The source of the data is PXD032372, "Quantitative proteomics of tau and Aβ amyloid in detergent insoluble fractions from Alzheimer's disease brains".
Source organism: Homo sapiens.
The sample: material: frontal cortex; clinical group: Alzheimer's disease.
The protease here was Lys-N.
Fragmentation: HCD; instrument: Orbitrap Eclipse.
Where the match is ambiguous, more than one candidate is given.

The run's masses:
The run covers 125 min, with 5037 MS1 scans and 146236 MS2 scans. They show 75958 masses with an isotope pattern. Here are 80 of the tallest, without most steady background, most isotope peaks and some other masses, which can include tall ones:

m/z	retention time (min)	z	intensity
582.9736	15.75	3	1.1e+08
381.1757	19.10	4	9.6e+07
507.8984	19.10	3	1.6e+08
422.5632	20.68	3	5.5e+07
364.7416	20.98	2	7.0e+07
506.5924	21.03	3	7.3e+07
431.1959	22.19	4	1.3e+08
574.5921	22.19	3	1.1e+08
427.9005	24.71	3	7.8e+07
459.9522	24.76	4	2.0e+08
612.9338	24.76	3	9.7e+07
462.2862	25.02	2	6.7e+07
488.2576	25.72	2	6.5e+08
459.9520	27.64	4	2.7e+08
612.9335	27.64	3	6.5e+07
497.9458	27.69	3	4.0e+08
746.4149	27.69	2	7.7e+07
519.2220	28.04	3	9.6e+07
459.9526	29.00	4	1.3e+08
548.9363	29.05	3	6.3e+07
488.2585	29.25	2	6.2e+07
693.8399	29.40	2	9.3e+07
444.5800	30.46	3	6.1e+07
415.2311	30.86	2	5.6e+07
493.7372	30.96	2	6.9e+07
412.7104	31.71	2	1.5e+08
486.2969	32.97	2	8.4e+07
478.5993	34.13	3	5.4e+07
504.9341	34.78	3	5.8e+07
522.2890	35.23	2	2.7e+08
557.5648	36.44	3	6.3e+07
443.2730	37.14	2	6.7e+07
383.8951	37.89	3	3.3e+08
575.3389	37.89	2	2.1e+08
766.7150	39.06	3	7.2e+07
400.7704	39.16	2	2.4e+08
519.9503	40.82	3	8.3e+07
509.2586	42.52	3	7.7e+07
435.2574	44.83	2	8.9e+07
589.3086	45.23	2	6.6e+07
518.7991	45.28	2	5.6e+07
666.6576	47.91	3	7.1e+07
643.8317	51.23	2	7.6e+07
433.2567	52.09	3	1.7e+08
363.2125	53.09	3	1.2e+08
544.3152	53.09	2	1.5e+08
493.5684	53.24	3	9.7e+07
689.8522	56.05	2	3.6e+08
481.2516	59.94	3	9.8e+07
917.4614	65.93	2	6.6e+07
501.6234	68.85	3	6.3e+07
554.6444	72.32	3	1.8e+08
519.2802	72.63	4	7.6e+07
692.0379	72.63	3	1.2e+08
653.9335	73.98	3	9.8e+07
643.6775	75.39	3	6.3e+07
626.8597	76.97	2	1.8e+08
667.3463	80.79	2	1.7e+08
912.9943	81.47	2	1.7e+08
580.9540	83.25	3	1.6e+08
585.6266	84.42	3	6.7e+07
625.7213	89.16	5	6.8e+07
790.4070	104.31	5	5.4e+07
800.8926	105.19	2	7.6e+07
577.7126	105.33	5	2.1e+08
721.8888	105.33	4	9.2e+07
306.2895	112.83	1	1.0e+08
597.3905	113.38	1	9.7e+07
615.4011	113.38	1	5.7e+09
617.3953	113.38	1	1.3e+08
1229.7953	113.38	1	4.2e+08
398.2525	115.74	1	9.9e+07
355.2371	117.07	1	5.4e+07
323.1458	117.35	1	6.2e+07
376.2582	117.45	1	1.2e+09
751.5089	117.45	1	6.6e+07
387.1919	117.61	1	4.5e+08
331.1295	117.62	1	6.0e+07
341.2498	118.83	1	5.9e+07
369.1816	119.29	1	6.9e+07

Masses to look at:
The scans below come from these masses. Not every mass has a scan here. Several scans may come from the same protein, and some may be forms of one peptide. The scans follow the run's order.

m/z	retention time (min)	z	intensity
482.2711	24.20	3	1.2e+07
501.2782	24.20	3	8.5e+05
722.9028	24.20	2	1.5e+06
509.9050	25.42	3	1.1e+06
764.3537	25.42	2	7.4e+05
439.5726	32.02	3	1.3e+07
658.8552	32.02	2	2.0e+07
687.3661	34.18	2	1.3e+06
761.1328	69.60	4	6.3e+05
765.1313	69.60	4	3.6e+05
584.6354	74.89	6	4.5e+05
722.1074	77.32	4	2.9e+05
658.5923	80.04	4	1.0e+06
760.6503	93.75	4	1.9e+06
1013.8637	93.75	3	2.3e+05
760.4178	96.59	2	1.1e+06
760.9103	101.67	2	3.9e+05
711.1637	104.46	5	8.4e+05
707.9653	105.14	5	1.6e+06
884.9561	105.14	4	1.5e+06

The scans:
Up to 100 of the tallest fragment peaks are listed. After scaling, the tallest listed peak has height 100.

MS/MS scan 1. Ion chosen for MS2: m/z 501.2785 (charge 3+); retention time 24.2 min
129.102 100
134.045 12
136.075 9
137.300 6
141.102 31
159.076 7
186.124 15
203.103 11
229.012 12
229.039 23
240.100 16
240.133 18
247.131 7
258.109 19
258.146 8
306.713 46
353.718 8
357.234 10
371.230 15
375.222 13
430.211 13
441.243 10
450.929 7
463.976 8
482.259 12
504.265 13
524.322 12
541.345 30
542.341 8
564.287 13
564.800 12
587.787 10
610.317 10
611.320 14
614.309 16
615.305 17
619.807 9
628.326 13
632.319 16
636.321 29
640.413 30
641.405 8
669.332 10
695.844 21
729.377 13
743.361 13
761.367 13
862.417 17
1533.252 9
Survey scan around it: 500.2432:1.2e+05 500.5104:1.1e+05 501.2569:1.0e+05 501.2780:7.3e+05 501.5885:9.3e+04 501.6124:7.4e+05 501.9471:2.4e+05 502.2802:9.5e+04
What it could be:
  [+57.0215]-KKLNVTEQEKID - toss-up
  KK[+57.0215]LNVTEQEKID - long shot
Too few site-determining ions to place the modification firmly.
Protein: Alpha-enolase (ENO1, P06733), if the peptide is right
Labelled peaks (best match):
y1 134.045
b1 186.124
y2 247.131
b6^2+ 371.230
y3 375.222
y4 504.265
b4-17 524.322
b4 541.345
y5-18 614.309
y5-17 615.305
y5 632.319
b5 640.413
y6-18 743.361
y6 761.367
y7 862.417

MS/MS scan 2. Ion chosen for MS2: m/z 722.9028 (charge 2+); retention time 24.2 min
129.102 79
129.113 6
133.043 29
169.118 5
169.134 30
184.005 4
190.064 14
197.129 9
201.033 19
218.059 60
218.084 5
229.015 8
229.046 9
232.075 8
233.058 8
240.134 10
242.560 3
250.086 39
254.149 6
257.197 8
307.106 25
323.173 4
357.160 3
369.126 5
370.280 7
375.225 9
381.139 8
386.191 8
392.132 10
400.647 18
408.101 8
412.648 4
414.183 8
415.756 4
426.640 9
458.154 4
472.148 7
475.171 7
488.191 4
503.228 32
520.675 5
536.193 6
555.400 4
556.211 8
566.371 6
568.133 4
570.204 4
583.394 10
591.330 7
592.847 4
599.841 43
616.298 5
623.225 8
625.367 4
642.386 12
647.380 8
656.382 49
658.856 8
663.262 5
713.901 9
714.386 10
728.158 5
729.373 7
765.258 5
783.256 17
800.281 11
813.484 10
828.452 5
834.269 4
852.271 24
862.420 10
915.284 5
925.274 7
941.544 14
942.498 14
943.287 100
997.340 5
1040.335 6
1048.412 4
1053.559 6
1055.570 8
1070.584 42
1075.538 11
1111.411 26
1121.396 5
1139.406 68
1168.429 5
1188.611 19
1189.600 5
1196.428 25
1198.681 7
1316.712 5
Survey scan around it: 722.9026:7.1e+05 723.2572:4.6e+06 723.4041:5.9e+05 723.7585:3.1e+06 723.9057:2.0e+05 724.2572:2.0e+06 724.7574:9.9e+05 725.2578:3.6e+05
What it could be:
  KKLNVTEQEKID - near certain
Protein: Alpha-enolase (ENO1, P06733)
Labelled peaks:
b2 257.197
b3 370.280
y3 375.225
a5 555.400
b5-17 566.371
b5 583.394
b10-17^2+ 591.330
b10^2+ 599.841
b11-18^2+ 647.380
b11^2+ 656.382
y11^2+ 658.856
parent-18^2+ 713.901
parent-17^2+ 714.386
b7 813.484
y7 862.420
b8 941.544
b9-17 1053.559
b9 1070.584
y9 1075.538
y10 1188.611
b10 1198.681
y11 1316.712
Apparently also in the isolation window: KSC[+57.0215]C[+57.0215]SC[+57.0215]C[+57.0215]PVGC[+57.0215]A/2 at m/z 723.26, with y2 250.086, y3 307.106, y5 503.228, b4 536.193, b5 623.225, y6 663.262, b6 783.256, b7 943.287, b9 1139.406, b10 1196.428

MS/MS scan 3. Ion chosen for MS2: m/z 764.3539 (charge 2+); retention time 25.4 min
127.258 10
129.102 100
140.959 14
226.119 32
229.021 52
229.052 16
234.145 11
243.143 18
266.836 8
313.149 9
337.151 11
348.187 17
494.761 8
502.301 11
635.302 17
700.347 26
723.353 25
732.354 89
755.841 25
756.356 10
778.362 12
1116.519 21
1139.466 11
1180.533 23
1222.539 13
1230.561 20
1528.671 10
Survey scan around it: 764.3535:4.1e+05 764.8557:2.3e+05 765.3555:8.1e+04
What it could be:
  KLM[+15.9949]IEM[+15.9949]DGTENKS - very likely
Protein: Alpha-enolase (ENO1, P06733)
Labelled peaks:
y2 234.145
y3 348.187
b4 502.301
y6 635.302
parent-64^2+ 732.354
parent-17^2+ 755.841
b10-64 1116.519
y10 1139.466
b10 1180.533
b11-64 1230.561

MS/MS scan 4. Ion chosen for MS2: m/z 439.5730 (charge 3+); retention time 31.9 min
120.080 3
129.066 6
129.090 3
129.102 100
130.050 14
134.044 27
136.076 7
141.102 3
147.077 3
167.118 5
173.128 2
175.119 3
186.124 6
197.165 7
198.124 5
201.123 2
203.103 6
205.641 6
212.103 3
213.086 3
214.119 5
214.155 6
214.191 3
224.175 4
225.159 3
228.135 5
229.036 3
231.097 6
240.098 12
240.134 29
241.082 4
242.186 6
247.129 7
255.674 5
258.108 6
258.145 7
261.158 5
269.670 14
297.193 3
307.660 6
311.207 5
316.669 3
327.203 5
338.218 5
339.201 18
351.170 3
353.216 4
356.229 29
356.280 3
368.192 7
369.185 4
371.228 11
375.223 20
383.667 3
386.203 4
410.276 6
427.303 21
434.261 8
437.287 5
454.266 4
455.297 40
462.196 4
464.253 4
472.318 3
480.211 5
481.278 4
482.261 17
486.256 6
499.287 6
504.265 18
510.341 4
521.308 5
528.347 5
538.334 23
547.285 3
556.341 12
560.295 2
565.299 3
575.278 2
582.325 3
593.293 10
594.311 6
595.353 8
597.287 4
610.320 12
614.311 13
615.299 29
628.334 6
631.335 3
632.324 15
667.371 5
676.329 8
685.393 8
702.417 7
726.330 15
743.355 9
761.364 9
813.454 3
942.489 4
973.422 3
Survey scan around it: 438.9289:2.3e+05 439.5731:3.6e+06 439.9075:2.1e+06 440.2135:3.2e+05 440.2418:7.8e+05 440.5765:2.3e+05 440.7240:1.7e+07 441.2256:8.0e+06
Compared with scan 2, this peptide measures about 128.09 Da lighter. Recurring here: that scan's y3. Shifted by that mass: scan 2's b3 to 242.186 (b2 here), b5 to 455.297 (b4 here), b7 to 685.393 (b6 here), b8 to 813.454 (b7 here), b9 to 942.489 (b8 here).
What it could be:
  KLNVTEQEKID - near certain
Protein: Alpha-enolase (ENO1, P06733)
Labelled peaks:
y1 134.044
a2 214.191
b2-18 224.175
b2-17 225.159
b2 242.186
y2 247.129
b5-18^2+ 269.670
y5-18^2+ 307.660
y5^2+ 316.669
int(LNV) 327.203
b3-18 338.218
b3-17 339.201
int(EKI-18) 353.216
b3 356.229
int(QEK-18) 368.192
int(EKI) 371.228
y3 375.223
int(QEK) 386.203
a4 427.303
b4-18 437.287
b4 455.297
y4-18 486.256
int(QEKI) 499.287
y4 504.265
a5 528.347
b5-18 538.334
b5 556.341
y5-18 614.311
y5-17 615.299
y5 632.324
b6-18 667.371
b6 685.393
y6-18 743.355
y6 761.364
b7 813.454
b8 942.489

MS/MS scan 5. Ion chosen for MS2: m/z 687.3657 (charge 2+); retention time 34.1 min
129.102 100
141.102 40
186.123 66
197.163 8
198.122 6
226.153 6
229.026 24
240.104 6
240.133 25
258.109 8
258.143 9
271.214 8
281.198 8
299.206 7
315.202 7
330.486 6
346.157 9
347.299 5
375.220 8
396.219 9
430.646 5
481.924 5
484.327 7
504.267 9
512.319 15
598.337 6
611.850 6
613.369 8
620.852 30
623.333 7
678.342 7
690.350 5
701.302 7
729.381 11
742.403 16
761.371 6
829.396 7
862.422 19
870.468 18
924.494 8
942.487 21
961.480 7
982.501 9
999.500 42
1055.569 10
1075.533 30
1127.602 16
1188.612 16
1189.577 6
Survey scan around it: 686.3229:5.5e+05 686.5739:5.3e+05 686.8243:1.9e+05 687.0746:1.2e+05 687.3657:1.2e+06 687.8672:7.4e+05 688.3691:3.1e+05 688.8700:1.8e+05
Relative to scan 4, the neutral mass is about 57.02 Da heavier. Shared peaks include scan 4's y3, y4 and y6. Moved by the same mass: scan 4's b2 to 299.206, b4 to 512.319, b5 to 613.369, b6 to 742.403, b7 to 870.468.
What it could be:
  [+57.0215]-KLNVTEQEKID - likely
  K[+57.0215]LNVTEQEKID - long shot
Too few site-determining ions to place the modification firmly.
Protein: Alpha-enolase (ENO1, P06733)
Labelled peaks (best match):
b1 186.123
int(EK-18) 240.133
int(EQ) 258.109
int(EK) 258.143
a2 271.214
b2-18 281.198
b2 299.206
y3 375.220
b3-17 396.219
a4 484.327
y4 504.267
b4 512.319
b10-18^2+ 611.850
b5 613.369
b10^2+ 620.852
b6 742.403
y6 761.371
y7 862.422
b7 870.468
y8 961.480
b8-17 982.501
b8 999.500
y9 1075.533
b9 1127.602
y10 1188.612

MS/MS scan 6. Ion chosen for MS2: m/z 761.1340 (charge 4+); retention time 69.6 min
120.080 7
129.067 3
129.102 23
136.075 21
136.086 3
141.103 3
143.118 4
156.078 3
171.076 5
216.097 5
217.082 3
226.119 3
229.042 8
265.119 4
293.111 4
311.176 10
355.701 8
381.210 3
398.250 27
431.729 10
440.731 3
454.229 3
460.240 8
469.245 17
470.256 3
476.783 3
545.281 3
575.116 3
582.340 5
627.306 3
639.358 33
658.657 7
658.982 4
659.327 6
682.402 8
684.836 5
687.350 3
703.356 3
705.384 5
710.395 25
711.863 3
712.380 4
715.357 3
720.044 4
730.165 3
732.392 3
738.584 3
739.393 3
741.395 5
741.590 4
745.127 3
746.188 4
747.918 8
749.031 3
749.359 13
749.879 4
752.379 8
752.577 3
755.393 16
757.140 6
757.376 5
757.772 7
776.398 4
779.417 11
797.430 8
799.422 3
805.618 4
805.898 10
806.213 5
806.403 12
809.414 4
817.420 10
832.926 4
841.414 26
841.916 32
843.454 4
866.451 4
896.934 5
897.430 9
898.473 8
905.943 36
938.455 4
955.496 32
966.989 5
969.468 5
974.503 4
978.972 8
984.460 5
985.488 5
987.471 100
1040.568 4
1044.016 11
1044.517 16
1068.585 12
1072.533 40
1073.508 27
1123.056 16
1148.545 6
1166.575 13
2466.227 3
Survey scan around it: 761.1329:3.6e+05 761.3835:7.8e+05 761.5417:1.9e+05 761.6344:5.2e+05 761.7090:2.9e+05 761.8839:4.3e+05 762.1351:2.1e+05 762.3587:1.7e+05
What it could be:
  RAAVPSGASTGIYEALELRDNDKTRYMG - near certain
Protein: Alpha-enolase (ENO1, P06733)
Labelled peaks:
int(GA) 129.067
imm. Y 136.075
int(SGA) 216.097
b7-18^2+ 311.176
b8^2+ 355.701
b4 398.250
b10-18^2+ 440.731
b11-18^2+ 469.245
b6 582.340
b7 639.358
y16^3+ 658.657
a8 682.402
y11^2+ 684.836
b8 710.395
y18^3+ 715.357
y19^3+ 749.031
y12^2+ 749.359
y6 755.393
b9-18 779.417
b9 797.430
y13^2+ 805.898
y13^2+ 13C 806.403
y14^2+ 841.414
y14^2+ 13C 841.916
y15-18^2+ 896.934
y15-17^2+ 897.430
b10 898.473
y15^2+ 905.943
b11-17 938.455
b11 955.496
y16-17^2+ 978.972
y8 984.460
y16^2+ 987.471
y17^2+ 1044.016
y17^2+ 13C 1044.517
b12 1068.585
y18^2+ 1072.533
y19^2+ 1123.056
y20^2+ 1166.575

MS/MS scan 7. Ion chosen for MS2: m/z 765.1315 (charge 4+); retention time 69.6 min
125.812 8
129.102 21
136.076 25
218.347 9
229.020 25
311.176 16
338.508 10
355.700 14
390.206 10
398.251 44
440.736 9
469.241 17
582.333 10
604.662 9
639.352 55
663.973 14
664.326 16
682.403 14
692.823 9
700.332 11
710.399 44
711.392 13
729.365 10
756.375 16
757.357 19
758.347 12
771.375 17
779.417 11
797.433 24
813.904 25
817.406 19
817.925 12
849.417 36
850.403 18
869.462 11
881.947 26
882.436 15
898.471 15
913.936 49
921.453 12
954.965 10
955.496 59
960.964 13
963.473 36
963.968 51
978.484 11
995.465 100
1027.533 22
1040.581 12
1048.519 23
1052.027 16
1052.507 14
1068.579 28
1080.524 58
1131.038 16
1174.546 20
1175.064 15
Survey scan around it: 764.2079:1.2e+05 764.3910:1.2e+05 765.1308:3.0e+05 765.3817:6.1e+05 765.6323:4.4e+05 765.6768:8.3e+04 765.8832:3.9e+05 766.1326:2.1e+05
Compared with scan 6, this peptide measures about 15.99 Da heavier. The peaks in common include scan 6's b6, b7, b8, b8^2+, b9, b10, b11 and b12. Shifted by that mass, divided by the ion's charge: scan 6's y6 to 771.375, y11^2+ to 692.823, y12^2+ to 757.357, y13^2+ to 813.904, y14^2+ to 849.417.
What it could be:
  RAAVPSGASTGIYEALELRDNDKTRYM[+15.9949]G - near certain
Protein: Alpha-enolase (ENO1, P06733)
Labelled peaks:
imm. Y 136.076
b7-18^2+ 311.176
b8^2+ 355.700
b9-18^2+ 390.206
b4 398.251
b10-18^2+ 440.736
b11-18^2+ 469.241
b6 582.333
b7 639.352
y16^3+ 663.973
y11^2+ 692.823
b8 710.399
y12^2+ 757.357
y6 771.375
b9-18 779.417
b9 797.433
y13^2+ 813.904
y14^2+ 849.417
b10 898.471
y15^2+ 913.936
b11 955.496
y16-64^2+ 963.473
y16-64^2+ 13C 963.968
y16^2+ 995.465
a12 1040.581
y18-64^2+ 1048.519
y17^2+ 1052.027
b12 1068.579
y18^2+ 1080.524
y19^2+ 1131.038
y20^2+ 1174.546

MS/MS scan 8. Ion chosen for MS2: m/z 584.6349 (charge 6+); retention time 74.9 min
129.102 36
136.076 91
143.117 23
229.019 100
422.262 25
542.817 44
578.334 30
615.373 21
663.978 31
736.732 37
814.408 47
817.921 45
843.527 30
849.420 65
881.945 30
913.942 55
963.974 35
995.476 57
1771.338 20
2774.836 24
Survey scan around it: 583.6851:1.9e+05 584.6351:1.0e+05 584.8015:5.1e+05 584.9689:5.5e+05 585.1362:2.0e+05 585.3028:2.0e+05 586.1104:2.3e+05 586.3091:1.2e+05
Relative to scan 7, this peptide measures about 445.27 Da heavier. Recurring here: scan 7's y14^2+, y15^2+, y16^2+ and y16^3+. Shifted by that mass, divided by the ion's charge: that scan's b4 to 843.527 (b8 here), b8^2+ to 578.334 (b12^2+ here).
What it could be:
  KGLFRAAVPSGASTGIYEALELRDNDKTRYM[+15.9949]G - toss-up
Protein: Alpha-enolase (ENO1, P06733), if the peptide is right
Labelled peaks:
imm. Y 136.076
b8^2+ 422.262
b11^2+ 542.817
b12^2+ 578.334
y16^3+ 663.978
b8 843.527
y14^2+ 849.420
y15-64^2+ 881.945
y15^2+ 913.942
y16^2+ 995.476

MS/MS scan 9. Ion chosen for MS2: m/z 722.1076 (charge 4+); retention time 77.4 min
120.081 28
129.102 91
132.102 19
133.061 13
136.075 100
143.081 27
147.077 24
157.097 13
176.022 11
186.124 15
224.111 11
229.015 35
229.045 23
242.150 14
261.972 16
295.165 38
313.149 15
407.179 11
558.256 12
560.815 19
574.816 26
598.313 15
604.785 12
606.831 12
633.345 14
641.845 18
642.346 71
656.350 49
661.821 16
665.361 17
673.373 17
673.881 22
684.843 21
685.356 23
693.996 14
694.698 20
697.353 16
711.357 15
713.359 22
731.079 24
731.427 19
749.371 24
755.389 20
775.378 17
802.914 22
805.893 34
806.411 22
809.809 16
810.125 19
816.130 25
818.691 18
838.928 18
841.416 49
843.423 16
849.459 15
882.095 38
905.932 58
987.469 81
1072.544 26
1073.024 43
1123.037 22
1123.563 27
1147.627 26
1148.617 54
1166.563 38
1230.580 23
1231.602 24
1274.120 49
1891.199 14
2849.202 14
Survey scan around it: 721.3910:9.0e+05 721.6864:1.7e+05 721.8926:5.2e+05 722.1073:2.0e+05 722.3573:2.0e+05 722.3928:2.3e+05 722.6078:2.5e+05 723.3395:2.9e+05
Relative to scan 6, this peptide measures about 156.11 Da lighter. Recurring here: that scan's y12^2+, y13^2+, y14^2+, y15^2+, y16^2+, y18^2+, y19^2+ and y20^2+. Moved by the same mass: that scan's b4 to 242.150 (b3 here).
What it could be:
  AAVPSGASTGIYEALELRDNDKTRYMG - near certain
Protein: Alpha-enolase (ENO1, P06733)
Labelled peaks:
imm. Y 136.075
b2 143.081
b3 242.150
int(PSGA) 313.149
y24^4+ 661.821
y11^2+ 684.843
y12^2+ 749.371
y6 755.389
y13^2+ 805.893
y14^2+ 841.416
y24^3+ 882.095
y15^2+ 905.932
y16^2+ 987.469
y18^2+ 1072.544
y19^2+ 1123.037
y20^2+ 1166.563
y22^2+ 1230.580
y23^2+ 1274.120

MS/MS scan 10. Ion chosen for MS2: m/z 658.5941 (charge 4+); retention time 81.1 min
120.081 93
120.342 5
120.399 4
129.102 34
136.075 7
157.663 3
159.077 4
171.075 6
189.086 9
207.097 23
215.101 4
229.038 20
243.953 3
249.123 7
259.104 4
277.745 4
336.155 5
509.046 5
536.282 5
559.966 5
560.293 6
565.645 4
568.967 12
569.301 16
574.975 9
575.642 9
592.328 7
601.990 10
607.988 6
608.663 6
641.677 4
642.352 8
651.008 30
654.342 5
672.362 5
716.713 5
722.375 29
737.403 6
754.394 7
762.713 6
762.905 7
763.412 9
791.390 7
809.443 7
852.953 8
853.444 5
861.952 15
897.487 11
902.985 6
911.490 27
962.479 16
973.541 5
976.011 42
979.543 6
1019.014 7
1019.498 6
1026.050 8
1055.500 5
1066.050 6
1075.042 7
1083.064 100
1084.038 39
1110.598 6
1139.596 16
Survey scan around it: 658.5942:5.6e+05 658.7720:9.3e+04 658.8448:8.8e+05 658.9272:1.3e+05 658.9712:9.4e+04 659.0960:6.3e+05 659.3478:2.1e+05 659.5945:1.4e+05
What it could be:
  KIHAREIFDSRGNPTVEVDLFTS - very likely
Protein: Alpha-enolase (ENO1, P06733)
Labelled peaks:
imm. F 120.081
y2-18 189.086
y2 207.097
int(VD) 215.101
int(FT) 249.123
y3-18 336.155
b15^3+ 574.975
b16^3+ 607.988
b17^3+ 651.008
parent-17^4+ 654.342
b19^3+ 722.375
b13-17^2+ 754.394
b13^2+ 762.905
b13^2+ 13C 763.412
b15-18^2+ 852.953
b15-17^2+ 853.444
b15^2+ 861.952
b16-17^2+ 902.985
b16^2+ 911.490
b17^2+ 976.011
b19^2+ 1083.064
b9 1110.598
b20^2+ 1139.596

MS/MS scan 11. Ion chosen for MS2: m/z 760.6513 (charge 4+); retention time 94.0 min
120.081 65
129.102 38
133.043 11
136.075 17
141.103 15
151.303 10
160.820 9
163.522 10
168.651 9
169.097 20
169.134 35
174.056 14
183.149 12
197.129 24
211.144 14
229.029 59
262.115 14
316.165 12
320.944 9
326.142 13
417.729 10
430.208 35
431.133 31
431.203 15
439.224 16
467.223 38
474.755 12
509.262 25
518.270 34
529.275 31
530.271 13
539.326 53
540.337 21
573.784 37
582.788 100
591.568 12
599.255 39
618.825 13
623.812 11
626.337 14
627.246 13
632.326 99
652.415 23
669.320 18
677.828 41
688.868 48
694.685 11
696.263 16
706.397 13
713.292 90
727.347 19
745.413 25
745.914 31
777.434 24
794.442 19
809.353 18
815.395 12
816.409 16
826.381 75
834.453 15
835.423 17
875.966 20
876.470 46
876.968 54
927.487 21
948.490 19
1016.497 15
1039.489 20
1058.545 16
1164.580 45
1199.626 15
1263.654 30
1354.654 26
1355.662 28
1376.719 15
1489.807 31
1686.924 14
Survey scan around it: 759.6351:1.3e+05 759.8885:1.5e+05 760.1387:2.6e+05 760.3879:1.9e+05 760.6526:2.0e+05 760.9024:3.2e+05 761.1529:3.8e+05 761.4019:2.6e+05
What it could be:
  RHIADLAGNSEVILPVPAFNVINGGSHAGN - very likely
Protein: Alpha-enolase (ENO1, P06733)
Labelled peaks:
imm. F 120.081
int(PA-28) 141.103
int(PA) 169.097
int(PV-28) 169.134
int(LP-28) 183.149
int(PV) 197.129
int(LP) 211.144
int(PAF) 316.165
b8^2+ 417.729
int(PAFN) 430.208
b9^2+ 474.755
b10-18^2+ 509.262
b10^2+ 518.270
int(PAFNV) 529.275
b11-18^2+ 573.784
b11^2+ 582.788
y7 599.255
b12-17^2+ 623.812
b12^2+ 632.326
y14-17^2+ 669.320
y14^2+ 677.828
b13^2+ 688.868
y8-17 696.263
b6 706.397
y8 713.292
b14^2+ 745.413
b14^2+ 13C 745.914
b7 777.434
y9-17 809.353
y9 826.381
b8 834.453
b9 948.490
y11 1039.489
b11 1164.580
b12 1263.654
y14 1354.654
y14 13C 1355.662
b13 1376.719
b14 1489.807

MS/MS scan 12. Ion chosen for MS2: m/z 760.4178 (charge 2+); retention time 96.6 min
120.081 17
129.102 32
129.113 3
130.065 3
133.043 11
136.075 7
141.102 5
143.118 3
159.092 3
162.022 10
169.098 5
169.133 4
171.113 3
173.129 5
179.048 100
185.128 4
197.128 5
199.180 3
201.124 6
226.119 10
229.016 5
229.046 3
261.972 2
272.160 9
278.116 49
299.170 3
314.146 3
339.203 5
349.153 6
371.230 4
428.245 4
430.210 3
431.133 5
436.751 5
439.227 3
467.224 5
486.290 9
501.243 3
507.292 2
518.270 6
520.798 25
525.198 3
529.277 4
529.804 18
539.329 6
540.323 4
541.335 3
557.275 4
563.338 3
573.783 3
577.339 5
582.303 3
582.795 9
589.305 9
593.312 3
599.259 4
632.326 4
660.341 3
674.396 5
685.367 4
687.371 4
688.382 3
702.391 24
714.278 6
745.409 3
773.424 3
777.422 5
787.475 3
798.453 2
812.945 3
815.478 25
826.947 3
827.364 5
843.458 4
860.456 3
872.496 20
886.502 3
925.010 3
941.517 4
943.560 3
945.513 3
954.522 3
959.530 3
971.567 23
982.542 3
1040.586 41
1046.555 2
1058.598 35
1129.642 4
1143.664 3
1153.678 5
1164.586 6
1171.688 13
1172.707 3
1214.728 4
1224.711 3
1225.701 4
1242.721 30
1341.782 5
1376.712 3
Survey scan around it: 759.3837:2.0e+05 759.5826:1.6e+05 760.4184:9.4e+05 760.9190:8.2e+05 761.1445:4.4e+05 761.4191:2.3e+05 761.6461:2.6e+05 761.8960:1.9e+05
What it could be:
  KFGANAILGVSLAVC[+57.0215] - near certain
Protein: Alpha-enolase (ENO1, P06733) (or a close relative)
Labelled peaks:
imm. F 120.081
imm. C(cam) 133.043
int(LG-28) 143.118
int(LG) 171.113
int(SL-28) 173.129
y1 179.048
int(AI) 185.128
int(SL) 201.124
int(SLA) 272.160
y2 278.116
int(NAI) 299.170
int(GANA) 314.146
y3 349.153
int(VSLA) 371.230
b9-17^2+ 428.245
b9^2+ 436.751
b10^2+ 486.290
b5-17 501.243
b5 518.270
b11-18^2+ 520.798
b11^2+ 529.804
b12-18^2+ 577.339
b6 589.305
a7 674.396
b7-17 685.367
b7 702.391
b8-17 798.453
b8 815.478
b9 872.496
b10 971.567
b11-18 1040.586
b11 1058.598
b12-18 1153.678
b12 1171.688
a13 1214.728
b13-18 1224.711
b13-17 1225.701
b13 1242.721
b14 1341.782

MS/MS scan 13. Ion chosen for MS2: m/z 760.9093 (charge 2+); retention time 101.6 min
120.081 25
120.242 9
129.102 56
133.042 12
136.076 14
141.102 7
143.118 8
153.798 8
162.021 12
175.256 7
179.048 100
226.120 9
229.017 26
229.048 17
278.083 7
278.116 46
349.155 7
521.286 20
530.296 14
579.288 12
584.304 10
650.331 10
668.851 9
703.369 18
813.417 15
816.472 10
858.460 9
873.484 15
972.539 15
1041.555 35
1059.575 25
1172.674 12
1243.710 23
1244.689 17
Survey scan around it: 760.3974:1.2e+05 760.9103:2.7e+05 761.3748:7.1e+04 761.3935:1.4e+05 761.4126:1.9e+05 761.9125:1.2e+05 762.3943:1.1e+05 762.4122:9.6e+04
Compared with scan 12, this peptide measures about 0.98 Da heavier. The peaks in common include scan 12's y1, y2 and y3. Moved by the same mass: scan 12's b7 to 703.369, b8 to 816.472, b9 to 873.484, b10 to 972.539, b11 to 1059.575.
What it could be:
  KFGAN[+0.9840]AILGVSLAVC[+57.0215] - very likely
Protein: Alpha-enolase (ENO1, P06733) (or a close relative)
Labelled peaks:
imm. F 120.081
imm. C(cam) 133.042
y1 179.048
y2 278.116
y3 349.155
b11-18^2+ 521.286
b11^2+ 530.296
b7 703.369
b8 816.472
b9 873.484
b10 972.539
b11-18 1041.555
b11 1059.575
b12 1172.674
b13 1243.710

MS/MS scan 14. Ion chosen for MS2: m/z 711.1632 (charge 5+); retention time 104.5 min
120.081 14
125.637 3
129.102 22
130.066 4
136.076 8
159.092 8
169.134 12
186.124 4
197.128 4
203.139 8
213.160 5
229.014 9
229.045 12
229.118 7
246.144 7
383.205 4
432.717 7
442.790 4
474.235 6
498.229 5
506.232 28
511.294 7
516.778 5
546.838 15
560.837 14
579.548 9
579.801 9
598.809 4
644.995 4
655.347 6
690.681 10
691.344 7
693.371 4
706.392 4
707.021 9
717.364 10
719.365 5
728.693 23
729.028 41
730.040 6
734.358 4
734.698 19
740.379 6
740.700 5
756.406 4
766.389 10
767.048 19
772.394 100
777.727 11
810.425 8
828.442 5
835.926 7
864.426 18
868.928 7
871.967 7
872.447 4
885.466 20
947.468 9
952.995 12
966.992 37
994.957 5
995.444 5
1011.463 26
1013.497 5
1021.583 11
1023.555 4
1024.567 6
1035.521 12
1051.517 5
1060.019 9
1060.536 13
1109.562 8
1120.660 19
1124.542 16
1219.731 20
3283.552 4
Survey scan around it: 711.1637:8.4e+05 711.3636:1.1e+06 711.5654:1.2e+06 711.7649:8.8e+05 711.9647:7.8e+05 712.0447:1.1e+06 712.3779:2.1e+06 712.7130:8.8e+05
What it could be:
  KLAM[+15.9949]QEFM[+15.9949]ILPVGAANFREAMRIGAEVYHNL - very likely
Protein: Alpha-enolase (ENO1, P06733)
Labelled peaks:
imm. F 120.081
imm. Y 136.076
y2-17 229.118
y2 246.144
y3 383.205
b7^2+ 432.717
b8^2+ 506.232
y19^3+ 707.021
b6 717.364
y21^3+ 772.394
b7 864.426
b8-64 947.468
b8 1011.463
y19-17^2+ 1051.517
y19^2+ 1060.019
y20^2+ 1109.562
b9 1124.542

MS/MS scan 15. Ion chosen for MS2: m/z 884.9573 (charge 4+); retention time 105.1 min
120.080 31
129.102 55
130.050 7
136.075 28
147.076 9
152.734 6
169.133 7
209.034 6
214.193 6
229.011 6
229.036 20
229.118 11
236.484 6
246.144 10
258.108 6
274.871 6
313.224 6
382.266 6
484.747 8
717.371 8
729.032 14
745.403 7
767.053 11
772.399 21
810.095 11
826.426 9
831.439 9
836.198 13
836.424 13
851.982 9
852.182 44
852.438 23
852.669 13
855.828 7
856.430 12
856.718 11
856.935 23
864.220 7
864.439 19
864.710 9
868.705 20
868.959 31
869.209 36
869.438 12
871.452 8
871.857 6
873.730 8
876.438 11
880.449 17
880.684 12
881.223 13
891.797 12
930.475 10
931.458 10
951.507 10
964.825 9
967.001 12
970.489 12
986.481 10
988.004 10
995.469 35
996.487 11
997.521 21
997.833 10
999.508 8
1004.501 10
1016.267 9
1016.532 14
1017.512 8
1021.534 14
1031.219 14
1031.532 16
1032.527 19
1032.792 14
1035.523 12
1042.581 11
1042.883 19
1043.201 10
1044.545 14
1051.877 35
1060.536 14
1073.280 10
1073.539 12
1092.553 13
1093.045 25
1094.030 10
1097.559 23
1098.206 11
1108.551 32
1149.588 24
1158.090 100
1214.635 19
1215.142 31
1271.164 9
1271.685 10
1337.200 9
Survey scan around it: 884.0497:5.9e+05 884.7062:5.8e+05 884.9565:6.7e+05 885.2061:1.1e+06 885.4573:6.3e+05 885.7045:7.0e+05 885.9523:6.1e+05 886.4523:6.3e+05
What it could be:
  KLAM[+15.9949]QEFMILPVGAANFREAMRIGAEVYHNL selected as M+1 - very likely
Protein: Alpha-enolase (ENO1, P06733)
Labelled peaks:
imm. F 120.080
imm. Y 136.075
a2 214.193
y2-17 229.118
y2 246.144
int(GAE) 258.108
b3 313.224
b6 717.371
y21^3+ 772.399
y22^3+ 810.095
b16-18^2+ 856.935
b7 864.439
parent-64^4+ 868.705
parent-64^4+ 13C 868.959
parent-64^4+ 13C2 869.209
parent-17^4+ 880.449
b17-18^2+ 930.475
b8 995.469
b27^3+ 997.521
y18^2+ 1031.532
b28^3+ 1051.877
b19-17^2+ 1073.539
b29^3+ 1097.559
b9 1108.551
y21-17^2+ 1149.588
y21^2+ 1158.090
y22^2+ 1214.635
y22^2+ 13C 1215.142
y23^2+ 1271.164
b24-18^2+ 1337.200

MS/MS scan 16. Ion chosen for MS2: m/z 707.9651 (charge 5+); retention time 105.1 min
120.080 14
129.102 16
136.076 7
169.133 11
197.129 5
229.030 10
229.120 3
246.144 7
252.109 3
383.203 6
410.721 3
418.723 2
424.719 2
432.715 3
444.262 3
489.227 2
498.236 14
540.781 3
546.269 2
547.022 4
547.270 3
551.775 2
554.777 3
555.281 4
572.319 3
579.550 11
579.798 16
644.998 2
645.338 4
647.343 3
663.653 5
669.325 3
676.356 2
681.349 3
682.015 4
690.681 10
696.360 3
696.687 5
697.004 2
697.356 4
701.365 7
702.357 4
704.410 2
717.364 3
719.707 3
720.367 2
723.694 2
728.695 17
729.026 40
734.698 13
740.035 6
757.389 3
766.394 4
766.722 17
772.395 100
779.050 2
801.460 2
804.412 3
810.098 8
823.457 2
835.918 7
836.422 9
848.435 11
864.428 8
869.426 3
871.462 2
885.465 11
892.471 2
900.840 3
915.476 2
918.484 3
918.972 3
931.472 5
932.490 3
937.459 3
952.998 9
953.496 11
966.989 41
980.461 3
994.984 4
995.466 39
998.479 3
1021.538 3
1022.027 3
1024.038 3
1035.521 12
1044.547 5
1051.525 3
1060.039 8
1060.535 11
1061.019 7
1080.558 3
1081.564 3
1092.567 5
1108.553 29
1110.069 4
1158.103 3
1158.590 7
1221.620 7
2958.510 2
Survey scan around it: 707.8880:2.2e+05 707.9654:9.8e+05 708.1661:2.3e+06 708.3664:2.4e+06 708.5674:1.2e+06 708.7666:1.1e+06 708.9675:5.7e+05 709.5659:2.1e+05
Against scan 14, the neutral mass is about 15.99 Da lighter. The peaks in common include scan 14's y2, y3, y19^2+ and y21^3+. Shifted by that mass, divided by the ion's charge: that scan's b6 to 701.365, b7 to 848.435, b7^2+ to 424.719, b8 to 995.466, b8^2+ to 498.236.
What it could be:
  KLAMQEFM[+15.9949]ILPVGAANFREAMRIGAEVYHNL - very likely
Protein: Alpha-enolase (ENO1, P06733)
Labelled peaks:
imm. F 120.080
imm. Y 136.076
y2-17 229.120
y2 246.144
y3 383.203
b7^2+ 424.719
b4 444.262
b8-18^2+ 489.227
b8^2+ 498.236
y4 546.269
b9^2+ 554.777
b9^2+ 13C 555.281
b5 572.319
y5 645.338
b6 701.365
y20^3+ 740.035
y21^3+ 772.395
y22^3+ 810.098
b7 848.435
b8-64 931.472
b8 995.466
y9-17 998.479
b9-64 1044.547
y19-17^2+ 1051.525
y19^2+ 1060.039
y19^2+ 13C 1060.535
a9 1080.558
a9 13C 1081.564
b9 1108.553
y21^2+ 1158.103
b10 1221.620

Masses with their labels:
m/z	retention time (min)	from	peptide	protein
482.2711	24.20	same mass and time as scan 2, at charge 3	KKLNVTEQEKID	ENO1
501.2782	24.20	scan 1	[+57.0215]-KKLNVTEQEKID (uncertain)	ENO1, if the peptide is right
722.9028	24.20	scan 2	KKLNVTEQEKID	ENO1
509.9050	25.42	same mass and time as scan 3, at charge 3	KLM[+15.9949]IEM[+15.9949]DGTENKS	ENO1
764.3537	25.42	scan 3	KLM[+15.9949]IEM[+15.9949]DGTENKS	ENO1
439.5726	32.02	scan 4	KLNVTEQEKID	ENO1
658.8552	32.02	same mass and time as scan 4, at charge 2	KLNVTEQEKID	ENO1
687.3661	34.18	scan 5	[+57.0215]-KLNVTEQEKID (site uncertain)	ENO1
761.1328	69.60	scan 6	RAAVPSGASTGIYEALELRDNDKTRYMG	ENO1
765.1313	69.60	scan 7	RAAVPSGASTGIYEALELRDNDKTRYM[+15.9949]G	ENO1
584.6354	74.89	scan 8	KGLFRAAVPSGASTGIYEALELRDNDKTRYM[+15.9949]G (uncertain)	ENO1, if the peptide is right
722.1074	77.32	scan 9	AAVPSGASTGIYEALELRDNDKTRYMG	ENO1
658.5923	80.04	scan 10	KIHAREIFDSRGNPTVEVDLFTS	ENO1
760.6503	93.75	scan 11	RHIADLAGNSEVILPVPAFNVINGGSHAGN	ENO1
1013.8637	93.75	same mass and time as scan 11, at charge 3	RHIADLAGNSEVILPVPAFNVINGGSHAGN	ENO1
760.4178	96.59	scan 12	KFGANAILGVSLAVC[+57.0215]	ENO1 (or a close relative)
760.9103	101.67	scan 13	KFGAN[+0.9840]AILGVSLAVC[+57.0215]	ENO1 (or a close relative)
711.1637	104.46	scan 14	KLAM[+15.9949]QEFM[+15.9949]ILPVGAANFREAMRIGAEVYHNL	ENO1
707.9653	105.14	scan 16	KLAMQEFM[+15.9949]ILPVGAANFREAMRIGAEVYHNL	ENO1
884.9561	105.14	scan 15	KLAM[+15.9949]QEFMILPVGAANFREAMRIGAEVYHNL selected as M+1	ENO1

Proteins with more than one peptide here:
- Scans 2, 3, 4, 5, 6, 7, 9, 10, 11, 12, 13, 14, 15 and 16: 9 peptides of Alpha-enolase (ENO1, P06733). These scans cover residues 5-27, 32-59, 80-119 and 132-192 of its 434 residues. 1 of the peptides could also come from a close relative. Scans 1 and 8 may belong here too.